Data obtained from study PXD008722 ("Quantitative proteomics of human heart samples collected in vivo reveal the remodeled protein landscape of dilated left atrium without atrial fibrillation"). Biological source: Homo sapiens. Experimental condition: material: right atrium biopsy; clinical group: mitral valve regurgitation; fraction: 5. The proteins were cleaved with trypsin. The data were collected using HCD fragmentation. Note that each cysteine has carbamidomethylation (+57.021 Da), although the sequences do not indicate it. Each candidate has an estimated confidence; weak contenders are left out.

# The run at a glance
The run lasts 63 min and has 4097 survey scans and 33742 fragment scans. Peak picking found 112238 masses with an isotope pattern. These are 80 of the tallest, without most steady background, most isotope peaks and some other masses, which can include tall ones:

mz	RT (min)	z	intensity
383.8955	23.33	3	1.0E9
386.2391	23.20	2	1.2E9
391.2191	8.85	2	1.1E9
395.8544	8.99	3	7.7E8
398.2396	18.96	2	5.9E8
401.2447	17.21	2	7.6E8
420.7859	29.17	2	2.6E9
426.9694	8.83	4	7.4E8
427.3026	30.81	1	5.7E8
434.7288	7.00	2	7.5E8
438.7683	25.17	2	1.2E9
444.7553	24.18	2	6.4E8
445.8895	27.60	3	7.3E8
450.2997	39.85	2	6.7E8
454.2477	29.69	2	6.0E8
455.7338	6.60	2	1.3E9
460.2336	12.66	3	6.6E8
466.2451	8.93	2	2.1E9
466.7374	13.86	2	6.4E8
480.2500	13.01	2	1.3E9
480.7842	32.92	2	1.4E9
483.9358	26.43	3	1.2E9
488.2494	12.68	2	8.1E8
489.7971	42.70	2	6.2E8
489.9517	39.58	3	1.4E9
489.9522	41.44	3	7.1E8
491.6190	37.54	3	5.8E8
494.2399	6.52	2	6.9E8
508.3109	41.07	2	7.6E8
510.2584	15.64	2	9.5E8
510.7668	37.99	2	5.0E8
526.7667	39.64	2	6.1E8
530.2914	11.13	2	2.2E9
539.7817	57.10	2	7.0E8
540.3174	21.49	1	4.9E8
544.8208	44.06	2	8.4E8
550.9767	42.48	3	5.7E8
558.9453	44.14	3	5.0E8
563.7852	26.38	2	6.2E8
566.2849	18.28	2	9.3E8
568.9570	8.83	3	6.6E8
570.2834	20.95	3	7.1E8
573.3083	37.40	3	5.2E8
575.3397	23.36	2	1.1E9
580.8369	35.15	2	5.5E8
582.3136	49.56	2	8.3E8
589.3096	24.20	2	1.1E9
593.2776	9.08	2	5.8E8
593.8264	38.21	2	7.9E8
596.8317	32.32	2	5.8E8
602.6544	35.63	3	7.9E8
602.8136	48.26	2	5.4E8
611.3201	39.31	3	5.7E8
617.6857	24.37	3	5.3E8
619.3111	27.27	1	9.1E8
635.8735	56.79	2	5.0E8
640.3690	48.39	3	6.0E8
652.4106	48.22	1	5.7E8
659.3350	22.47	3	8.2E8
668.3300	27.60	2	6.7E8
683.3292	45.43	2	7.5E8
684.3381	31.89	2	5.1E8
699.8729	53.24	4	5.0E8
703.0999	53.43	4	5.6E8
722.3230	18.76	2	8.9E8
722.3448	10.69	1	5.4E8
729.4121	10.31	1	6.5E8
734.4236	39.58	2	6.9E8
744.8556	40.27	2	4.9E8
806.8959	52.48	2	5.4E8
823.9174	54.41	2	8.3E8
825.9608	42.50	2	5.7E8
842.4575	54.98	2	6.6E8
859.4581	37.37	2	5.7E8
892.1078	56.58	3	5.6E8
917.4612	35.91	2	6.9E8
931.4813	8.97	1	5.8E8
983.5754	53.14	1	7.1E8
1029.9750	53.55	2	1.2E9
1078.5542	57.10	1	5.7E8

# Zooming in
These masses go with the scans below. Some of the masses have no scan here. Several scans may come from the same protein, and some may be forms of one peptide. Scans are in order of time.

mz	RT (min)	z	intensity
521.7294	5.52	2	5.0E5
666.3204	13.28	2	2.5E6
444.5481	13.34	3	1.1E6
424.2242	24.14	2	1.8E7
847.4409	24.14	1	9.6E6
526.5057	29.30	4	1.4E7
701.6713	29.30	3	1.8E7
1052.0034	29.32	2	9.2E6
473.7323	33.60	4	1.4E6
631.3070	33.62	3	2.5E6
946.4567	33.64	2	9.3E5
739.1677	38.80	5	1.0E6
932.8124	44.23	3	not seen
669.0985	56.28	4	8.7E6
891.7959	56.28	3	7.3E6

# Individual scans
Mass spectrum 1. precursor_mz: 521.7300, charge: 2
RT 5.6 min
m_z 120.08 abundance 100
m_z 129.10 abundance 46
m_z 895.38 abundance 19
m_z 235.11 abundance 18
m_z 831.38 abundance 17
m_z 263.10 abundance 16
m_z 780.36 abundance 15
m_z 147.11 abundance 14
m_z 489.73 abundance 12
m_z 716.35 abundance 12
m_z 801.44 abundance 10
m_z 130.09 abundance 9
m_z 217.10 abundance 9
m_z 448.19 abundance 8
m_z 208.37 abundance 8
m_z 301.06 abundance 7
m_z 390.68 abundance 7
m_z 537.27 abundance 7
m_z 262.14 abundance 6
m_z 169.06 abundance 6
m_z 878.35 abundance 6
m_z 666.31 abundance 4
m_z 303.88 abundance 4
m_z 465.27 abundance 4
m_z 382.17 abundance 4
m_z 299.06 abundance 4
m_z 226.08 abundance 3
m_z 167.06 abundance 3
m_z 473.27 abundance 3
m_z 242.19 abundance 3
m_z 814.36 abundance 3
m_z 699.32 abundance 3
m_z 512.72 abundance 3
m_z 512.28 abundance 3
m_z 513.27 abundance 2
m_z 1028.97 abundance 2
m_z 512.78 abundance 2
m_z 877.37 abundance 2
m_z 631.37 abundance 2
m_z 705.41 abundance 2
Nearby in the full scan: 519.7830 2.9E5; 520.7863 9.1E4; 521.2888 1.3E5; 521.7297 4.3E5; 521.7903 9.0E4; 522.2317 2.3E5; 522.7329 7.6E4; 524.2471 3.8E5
Peaks accounted for: 147.11 (y1 +K); 262.14 (y2 +D); 537.27 (y4 +M[+15.9949]K); 666.31 (y5 +E); 780.36 (y6 +N); 390.68 (y6++); 895.38 (y7 +D); 448.19 (y7++); 263.10 (b2 +FD); 129.10 (y1-H2O); 130.09 (y1-NH3); 473.27 (y4-CH4SO); 716.35 (y6-CH4SO); 382.17 (y6-NH3++); 831.38 (y7-CH4SO); 877.37 (y7-H2O); 235.11 (a2); 489.73 (precursor-CH4SO++); 512.72 (precursor-H2O++); 120.08 (imm(F))
Top hit: FDNEM[+15.9949]KDK
Estimated confidence: 0.99

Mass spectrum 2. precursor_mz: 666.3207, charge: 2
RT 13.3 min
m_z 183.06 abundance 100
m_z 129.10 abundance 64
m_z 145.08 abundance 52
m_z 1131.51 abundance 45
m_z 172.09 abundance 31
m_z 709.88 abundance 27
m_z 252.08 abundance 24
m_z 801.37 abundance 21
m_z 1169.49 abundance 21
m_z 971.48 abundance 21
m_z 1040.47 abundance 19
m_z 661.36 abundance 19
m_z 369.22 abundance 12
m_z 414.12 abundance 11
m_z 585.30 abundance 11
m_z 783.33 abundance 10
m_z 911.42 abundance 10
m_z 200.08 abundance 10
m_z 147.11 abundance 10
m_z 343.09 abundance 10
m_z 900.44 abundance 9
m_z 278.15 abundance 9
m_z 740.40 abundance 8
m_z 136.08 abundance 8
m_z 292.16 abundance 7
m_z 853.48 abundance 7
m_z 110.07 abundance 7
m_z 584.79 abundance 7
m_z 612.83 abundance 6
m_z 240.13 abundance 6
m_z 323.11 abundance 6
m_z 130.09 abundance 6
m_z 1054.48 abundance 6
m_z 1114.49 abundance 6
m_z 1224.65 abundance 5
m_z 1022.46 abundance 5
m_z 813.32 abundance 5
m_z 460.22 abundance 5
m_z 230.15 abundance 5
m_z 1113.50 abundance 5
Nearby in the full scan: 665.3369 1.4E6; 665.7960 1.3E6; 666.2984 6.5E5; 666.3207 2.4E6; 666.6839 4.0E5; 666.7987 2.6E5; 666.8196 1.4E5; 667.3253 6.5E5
Peaks accounted for: 147.11 (y1 +K); 278.15 (y2 +M); 783.33 (y6); 911.42 (y7 +K); 1040.47 (y8 +E); 584.79 (y9++ +K); 292.16 (b2 +YK); 1054.48 (b8); 129.10 (y1-H2O); 130.09 (y1-NH3); 1022.46 (y8-H2O); 136.08 (imm(Y))
Top hit: YKEKFDNEMK
Estimated confidence: 0.90

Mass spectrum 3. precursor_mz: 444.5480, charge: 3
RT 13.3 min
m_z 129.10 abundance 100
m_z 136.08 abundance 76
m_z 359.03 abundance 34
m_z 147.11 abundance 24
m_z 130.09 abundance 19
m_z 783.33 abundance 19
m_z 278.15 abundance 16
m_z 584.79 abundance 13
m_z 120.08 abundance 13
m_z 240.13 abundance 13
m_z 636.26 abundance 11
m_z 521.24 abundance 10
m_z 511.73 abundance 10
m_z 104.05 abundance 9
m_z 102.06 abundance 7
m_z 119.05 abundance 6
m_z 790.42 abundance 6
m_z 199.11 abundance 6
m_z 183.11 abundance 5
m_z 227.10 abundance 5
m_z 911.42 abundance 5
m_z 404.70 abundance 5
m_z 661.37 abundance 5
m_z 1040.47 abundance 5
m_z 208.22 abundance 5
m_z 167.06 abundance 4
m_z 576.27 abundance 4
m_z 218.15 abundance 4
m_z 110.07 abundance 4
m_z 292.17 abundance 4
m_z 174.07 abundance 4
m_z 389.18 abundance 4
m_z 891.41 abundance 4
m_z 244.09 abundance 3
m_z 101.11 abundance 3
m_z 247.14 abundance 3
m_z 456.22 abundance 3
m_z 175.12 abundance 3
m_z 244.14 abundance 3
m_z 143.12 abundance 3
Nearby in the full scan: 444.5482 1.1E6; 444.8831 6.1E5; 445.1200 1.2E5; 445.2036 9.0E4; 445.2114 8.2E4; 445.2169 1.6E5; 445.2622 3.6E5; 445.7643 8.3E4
Same neutral mass as scan 2, in a different charge state and at about the same time. Shared peaks include scan 2's b2, y1, y2, y6, y7, y8 and y9++.
Peaks accounted for: 147.11 (y1 +K); 278.15 (y2 +M); 521.24 (y4 +NE); 636.26 (y5 +D); 783.33 (y6 +F); 911.42 (y7 +K); 456.22 (y7++); 1040.47 (y8 +E); 584.79 (y9++ +K); 292.17 (b2 +YK); 129.10 (y1-H2O); 130.09 (y1-NH3); 389.18 (y3-H2O); 511.73 (y8-H2O++); 576.27 (y9-NH3++); 244.09 (internal NE); 101.11 (imm(K)); 102.06 (imm(E)); 104.05 (imm(M)); 120.08 (imm(F)); 136.08 (imm(Y))
Top hit: YKEKFDNEMK
Estimated confidence: 0.99

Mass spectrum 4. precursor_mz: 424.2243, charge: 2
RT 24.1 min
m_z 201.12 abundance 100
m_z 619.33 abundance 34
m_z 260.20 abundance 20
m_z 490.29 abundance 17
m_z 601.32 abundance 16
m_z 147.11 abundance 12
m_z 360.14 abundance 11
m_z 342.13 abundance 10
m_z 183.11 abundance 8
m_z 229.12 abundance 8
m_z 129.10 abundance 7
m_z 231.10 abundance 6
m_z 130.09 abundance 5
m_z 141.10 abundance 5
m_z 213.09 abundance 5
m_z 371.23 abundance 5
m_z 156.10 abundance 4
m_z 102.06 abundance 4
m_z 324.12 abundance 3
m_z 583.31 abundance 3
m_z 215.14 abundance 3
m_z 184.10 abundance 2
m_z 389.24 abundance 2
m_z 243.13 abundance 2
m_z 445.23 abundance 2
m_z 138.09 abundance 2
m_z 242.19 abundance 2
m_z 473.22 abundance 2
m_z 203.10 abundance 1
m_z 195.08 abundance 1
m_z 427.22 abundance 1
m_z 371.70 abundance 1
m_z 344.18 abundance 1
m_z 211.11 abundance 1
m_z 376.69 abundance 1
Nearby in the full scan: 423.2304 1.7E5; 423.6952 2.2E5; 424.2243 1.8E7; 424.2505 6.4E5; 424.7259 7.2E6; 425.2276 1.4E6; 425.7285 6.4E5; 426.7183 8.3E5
Peaks accounted for: 147.11 (y1 +K); 260.20 (y2 +I); 389.24 (y3 +E); 490.29 (y4 +T); 619.33 (y5 +E); 229.12 (b2 +DL); 129.10 (y1-H2O); 130.09 (y1-NH3); 242.19 (y2-H2O); 371.23 (y3-H2O); 601.32 (y5-H2O); 211.11 (b2-H2O); 201.12 (a2); 203.10 (internal ET-CO); 213.09 (internal ET-H2O); 215.14 (internal LE-CO); 231.10 (internal ET); 243.13 (internal LE); 342.13 (internal ETE-H2O); 344.18 (internal LET); 360.14 (internal ETE); 473.22 (internal LETE); 102.06 (imm(E))
Top hit: DLETEIK
Estimated confidence: 0.98

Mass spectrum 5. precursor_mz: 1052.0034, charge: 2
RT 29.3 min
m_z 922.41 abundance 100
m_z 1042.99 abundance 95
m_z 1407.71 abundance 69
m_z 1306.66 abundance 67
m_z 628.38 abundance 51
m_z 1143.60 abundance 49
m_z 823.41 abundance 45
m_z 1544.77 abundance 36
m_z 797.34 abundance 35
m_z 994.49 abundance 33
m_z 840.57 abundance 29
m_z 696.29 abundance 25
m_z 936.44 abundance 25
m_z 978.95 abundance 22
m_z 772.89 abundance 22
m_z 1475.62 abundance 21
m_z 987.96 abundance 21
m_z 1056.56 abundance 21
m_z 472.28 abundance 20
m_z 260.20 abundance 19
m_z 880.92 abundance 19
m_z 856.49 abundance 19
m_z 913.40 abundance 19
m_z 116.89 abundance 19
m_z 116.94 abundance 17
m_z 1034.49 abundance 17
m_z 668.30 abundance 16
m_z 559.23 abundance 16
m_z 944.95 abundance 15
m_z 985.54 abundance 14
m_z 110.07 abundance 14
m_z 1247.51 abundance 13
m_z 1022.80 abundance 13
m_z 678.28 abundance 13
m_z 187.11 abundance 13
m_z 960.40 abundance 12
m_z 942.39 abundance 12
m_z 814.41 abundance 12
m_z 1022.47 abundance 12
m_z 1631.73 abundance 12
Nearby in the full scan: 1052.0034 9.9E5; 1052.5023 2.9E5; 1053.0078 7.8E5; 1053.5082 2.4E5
Peaks accounted for: 260.20 (y2 +IK); 472.28 (y4 +PD); 628.38 (y5 +R); 856.49 (y7 +LD); 985.54 (y8 +E); 1056.56 (y9 +A); 1143.60 (y10 +S); 1306.66 (y11 +Y); 1407.71 (y12 +T); 1544.77 (y13 +H); 772.89 (y13++); 823.41 (y14++ +T); 880.92 (y15++ +D); 944.95 (y16++ +Q); 994.49 (y17++ +V); 559.23 (b5); 696.29 (b6 +H); 797.34 (b7 +T); 960.40 (b8 +Y); 1247.51 (b11 +SAE); 1475.62 (b13 +LD); 1631.73 (b14 +R); 922.41 (b16++ +PD); 978.95 (b17++ +I); 814.41 (y14-H2O++); 936.44 (y16-NH3++); 678.28 (b6-H2O); 942.39 (b8-H2O); 913.40 (b16-H2O++); 187.11 (a2); 668.30 (a6); 1042.99 (precursor-H2O++); 110.07 (imm(H))
Top hit: DVQDTHTYSAELDRPDIK
Estimated confidence: 0.99

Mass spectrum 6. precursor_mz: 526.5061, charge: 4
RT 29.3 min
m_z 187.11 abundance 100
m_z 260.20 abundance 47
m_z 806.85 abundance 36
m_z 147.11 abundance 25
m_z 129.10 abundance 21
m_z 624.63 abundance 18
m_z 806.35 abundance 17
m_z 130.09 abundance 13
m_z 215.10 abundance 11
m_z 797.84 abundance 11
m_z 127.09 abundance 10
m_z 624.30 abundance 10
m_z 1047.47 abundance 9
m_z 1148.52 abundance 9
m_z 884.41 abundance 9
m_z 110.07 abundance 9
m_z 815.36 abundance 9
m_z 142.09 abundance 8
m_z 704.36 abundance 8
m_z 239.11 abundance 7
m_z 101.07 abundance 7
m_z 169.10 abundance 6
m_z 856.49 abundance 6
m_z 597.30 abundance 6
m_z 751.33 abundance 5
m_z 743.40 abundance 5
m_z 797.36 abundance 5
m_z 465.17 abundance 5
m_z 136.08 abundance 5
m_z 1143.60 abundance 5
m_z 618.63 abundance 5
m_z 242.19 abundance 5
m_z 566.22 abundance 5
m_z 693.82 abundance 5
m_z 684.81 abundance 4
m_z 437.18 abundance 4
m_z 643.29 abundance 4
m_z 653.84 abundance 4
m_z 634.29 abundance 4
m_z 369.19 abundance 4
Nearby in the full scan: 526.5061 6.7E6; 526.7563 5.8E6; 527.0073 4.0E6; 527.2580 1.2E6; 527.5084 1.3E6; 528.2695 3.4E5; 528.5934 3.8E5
The same neutral mass as scan 5, in a different charge state and at about the same time. The peaks in common include scan 5's y2, y7 and y10.
Peaks accounted for: 147.11 (y1 +K); 260.20 (y2 +I); 743.40 (y6); 856.49 (y7 +L); 1143.60 (y10 +SAE); 653.84 (y11++ +Y); 704.36 (y12++ +T); 215.10 (b2 +DV); 129.10 (y1-H2O); 130.09 (y1-NH3); 242.19 (y2-H2O); 187.11 (a2); 239.11 (internal TH); 369.19 (internal DRP); 101.07 (imm(Q)); 110.07 (imm(H)); 136.08 (imm(Y))
Top hit: DVQDTHTYSAELDRPDIK
Estimated confidence: 0.90

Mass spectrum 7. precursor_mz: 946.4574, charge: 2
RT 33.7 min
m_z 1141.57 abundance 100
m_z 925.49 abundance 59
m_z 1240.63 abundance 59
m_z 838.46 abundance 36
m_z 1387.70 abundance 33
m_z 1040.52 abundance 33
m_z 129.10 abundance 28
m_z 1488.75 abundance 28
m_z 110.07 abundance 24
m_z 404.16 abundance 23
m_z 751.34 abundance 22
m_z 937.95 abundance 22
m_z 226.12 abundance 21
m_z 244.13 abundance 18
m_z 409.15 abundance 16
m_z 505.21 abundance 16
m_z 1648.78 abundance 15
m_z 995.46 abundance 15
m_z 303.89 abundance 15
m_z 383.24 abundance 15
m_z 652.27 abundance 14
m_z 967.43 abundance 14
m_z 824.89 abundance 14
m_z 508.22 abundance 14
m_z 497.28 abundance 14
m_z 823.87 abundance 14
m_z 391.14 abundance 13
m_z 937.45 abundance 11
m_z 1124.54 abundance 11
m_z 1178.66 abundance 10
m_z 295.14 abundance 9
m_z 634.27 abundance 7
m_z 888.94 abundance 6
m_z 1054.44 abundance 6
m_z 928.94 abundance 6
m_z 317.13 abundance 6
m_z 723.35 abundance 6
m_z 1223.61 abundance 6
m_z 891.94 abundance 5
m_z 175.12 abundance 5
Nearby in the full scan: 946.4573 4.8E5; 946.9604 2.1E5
Peaks accounted for: 383.24 (y3 +HVK); 497.28 (y4 +N); 838.46 (y7 +PML); 925.49 (y8 +S); 1040.52 (y9 +D); 1141.57 (y10 +T); 1240.63 (y11 +V); 1387.70 (y12 +F); 1488.75 (y13 +T); 1648.78 (y14 +C); 824.89 (y14++); 888.94 (y15++ +K); 244.13 (b2 +DK); 404.16 (b3 +C); 505.21 (b4 +T); 652.27 (b5 +F); 751.34 (b6 +V); 967.43 (b8 +TD); 1054.44 (b9 +S); 823.87 (b14++); 129.10 (y1-H2O); 1124.54 (y10-NH3); 1223.61 (y11-NH3); 226.12 (b2-H2O); 634.27 (b5-H2O); 723.35 (a6); 937.45 (precursor-H2O++); 937.95 (precursor-NH3++); 391.14 (internal CTF-H2O); 409.15 (internal CTF); 508.22 (internal CTFV); 110.07 (imm(H))
Top hit: DKCTFVTDSPMLNHVK
Estimated confidence: 0.99

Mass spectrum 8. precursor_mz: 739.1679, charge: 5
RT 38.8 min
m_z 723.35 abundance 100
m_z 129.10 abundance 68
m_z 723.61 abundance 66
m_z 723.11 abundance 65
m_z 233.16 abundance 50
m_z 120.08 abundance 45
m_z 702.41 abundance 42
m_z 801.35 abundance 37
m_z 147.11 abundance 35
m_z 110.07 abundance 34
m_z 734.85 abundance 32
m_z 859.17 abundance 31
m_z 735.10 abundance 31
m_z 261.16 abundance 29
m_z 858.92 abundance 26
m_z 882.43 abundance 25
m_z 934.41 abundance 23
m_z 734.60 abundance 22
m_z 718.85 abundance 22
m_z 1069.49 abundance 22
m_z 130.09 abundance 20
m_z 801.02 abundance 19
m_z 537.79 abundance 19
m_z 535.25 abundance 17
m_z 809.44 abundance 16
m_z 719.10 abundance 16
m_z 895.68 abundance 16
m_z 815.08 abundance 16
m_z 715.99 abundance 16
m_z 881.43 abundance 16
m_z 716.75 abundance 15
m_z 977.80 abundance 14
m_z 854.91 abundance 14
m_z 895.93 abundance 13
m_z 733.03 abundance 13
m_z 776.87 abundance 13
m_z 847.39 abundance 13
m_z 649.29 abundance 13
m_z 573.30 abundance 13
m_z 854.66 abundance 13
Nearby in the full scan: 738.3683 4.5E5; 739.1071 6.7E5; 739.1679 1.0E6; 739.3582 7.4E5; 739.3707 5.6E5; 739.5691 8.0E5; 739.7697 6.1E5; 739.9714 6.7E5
Peaks accounted for: 147.11 (y1 +K); 702.41 (y6); 815.08 (y22+++); 977.80 (y26+++); 261.16 (b2 +LF); 934.41 (b16++); 129.10 (y1-H2O); 130.09 (y1-NH3); 233.16 (a2); 110.07 (imm(H)); 120.08 (imm(F))
Top hit: LFEENKGMYHFDADAVEHLHHKGNAVLQSQVK
Estimated confidence: 0.60

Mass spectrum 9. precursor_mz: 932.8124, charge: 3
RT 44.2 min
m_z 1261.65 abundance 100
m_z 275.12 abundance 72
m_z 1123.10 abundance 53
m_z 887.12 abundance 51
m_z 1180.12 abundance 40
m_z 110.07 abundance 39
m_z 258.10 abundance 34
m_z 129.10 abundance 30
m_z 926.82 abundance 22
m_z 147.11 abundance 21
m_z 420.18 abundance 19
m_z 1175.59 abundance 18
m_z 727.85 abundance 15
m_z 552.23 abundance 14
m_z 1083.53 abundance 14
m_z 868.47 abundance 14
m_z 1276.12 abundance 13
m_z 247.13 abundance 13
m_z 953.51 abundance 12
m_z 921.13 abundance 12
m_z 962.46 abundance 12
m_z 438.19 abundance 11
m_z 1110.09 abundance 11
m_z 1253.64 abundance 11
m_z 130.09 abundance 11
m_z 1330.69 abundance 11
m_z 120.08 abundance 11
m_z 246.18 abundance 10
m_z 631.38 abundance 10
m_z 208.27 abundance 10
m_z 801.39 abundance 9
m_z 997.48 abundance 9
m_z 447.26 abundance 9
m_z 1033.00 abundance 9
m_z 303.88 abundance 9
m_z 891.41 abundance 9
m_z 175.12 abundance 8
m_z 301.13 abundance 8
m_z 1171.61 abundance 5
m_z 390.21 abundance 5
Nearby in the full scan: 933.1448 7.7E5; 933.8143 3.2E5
Peaks accounted for: 147.11 (y1 +K); 246.18 (y2 +V); 447.26 (y4 +SN); 631.38 (y6 +LA); 953.51 (y18++); 1123.10 (y21++ +PLE); 1180.12 (y22++ +N); 1261.65 (y23++ +Y); 887.12 (y24+++ +H); 275.12 (b2 +HH); 438.19 (b3 +Y); 552.23 (b4 +N); 891.41 (b7 +PLE); 997.48 (b17++); 1033.00 (b18++ +A); 1083.53 (b19++ +T); 1175.59 (b21++ +LA); 1276.12 (b23++ +SN); 129.10 (y1-H2O); 130.09 (y1-NH3); 1171.61 (y22-NH3++); 420.18 (b3-H2O); 247.13 (a2); 301.13 (internal HY); 110.07 (imm(H)); 120.08 (imm(F))
Top hit: HHYNPLESASFRQNQLAATLASNVK
Estimated confidence: 0.90

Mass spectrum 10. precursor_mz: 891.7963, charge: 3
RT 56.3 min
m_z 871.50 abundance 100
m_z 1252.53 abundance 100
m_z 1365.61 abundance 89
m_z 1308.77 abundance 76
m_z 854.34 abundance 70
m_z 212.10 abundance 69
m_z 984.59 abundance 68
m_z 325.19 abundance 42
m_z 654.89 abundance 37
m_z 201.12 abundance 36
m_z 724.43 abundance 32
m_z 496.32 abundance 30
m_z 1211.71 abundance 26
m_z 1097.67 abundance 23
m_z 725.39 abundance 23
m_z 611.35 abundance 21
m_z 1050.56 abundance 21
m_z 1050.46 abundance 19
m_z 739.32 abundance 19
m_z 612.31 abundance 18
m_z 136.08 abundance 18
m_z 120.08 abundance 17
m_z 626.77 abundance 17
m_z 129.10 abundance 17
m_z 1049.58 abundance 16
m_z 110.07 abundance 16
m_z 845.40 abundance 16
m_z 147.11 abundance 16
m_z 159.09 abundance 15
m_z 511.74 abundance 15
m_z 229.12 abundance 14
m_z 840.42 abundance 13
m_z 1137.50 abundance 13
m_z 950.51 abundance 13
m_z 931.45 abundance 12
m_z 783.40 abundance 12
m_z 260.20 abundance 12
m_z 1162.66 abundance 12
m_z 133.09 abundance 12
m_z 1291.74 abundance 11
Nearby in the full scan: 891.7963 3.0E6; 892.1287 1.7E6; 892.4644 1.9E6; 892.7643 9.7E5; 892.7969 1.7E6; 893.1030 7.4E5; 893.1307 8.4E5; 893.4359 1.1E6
Peaks accounted for: 147.11 (y1 +K); 260.20 (y2 +L); 496.32 (y4 +HV); 611.35 (y5 +D); 724.43 (y6 +L); 871.50 (y7 +F); 984.59 (y8 +L); 1097.67 (y9 +L); 1211.71 (y10 +N); 1308.77 (y11 +P); 654.89 (y11++); 229.12 (b2 +DI); 739.32 (b6); 854.34 (b7 +D); 1050.46 (b9 +PV); 1137.50 (b10 +S); 1252.53 (b11 +D); 626.77 (b11++); 1365.61 (b12 +L); 845.40 (b15++ +PNL); 129.10 (y1-H2O); 1291.74 (y11-NH3); 201.12 (a2); 212.10 (internal PN); 325.19 (internal LPN); 110.07 (imm(H)); 120.08 (imm(F))
Top hit: DIQNMHDPVSDLPNLLFLDHVLK
Estimated confidence: 0.99

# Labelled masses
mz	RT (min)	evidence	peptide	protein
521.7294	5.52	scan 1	FDNEM[+15.9949]KDK	NEBL
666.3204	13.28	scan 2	YKEKFDNEMK	NEBL
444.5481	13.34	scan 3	YKEKFDNEMK	NEBL
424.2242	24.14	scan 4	DLETEIK	NEBL (or a close relative)
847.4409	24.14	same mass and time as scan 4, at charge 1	DLETEIK	NEBL (or a close relative)
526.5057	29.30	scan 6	DVQDTHTYSAELDRPDIK	NEBL
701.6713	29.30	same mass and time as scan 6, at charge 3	DVQDTHTYSAELDRPDIK	NEBL
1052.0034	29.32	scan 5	DVQDTHTYSAELDRPDIK	NEBL
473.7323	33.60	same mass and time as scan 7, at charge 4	DKCTFVTDSPMLNHVK	NEBL
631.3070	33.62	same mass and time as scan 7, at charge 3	DKCTFVTDSPMLNHVK	NEBL
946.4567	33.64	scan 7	DKCTFVTDSPMLNHVK	NEBL
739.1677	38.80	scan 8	LFEENKGMYHFDADAVEHLHHKGNAVLQSQVK (uncertain)	NEBL, if the peptide is right
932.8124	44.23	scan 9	HHYNPLESASFRQNQLAATLASNVK	NEBL
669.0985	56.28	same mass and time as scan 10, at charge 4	DIQNMHDPVSDLPNLLFLDHVLK	NEBL
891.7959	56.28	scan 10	DIQNMHDPVSDLPNLLFLDHVLK	NEBL

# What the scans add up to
- Scans 1, 2, 3, 4, 5, 6, 7, 9 and 10: 7 peptides of Nebulette (NEBL, O76041). These scans cover residues 63-78, 166-183, 231-242, 244-268, 272-294 and 489-495 of its 1014 residues. 1 of the peptides could also come from a close relative. Scan 8 may belong here too.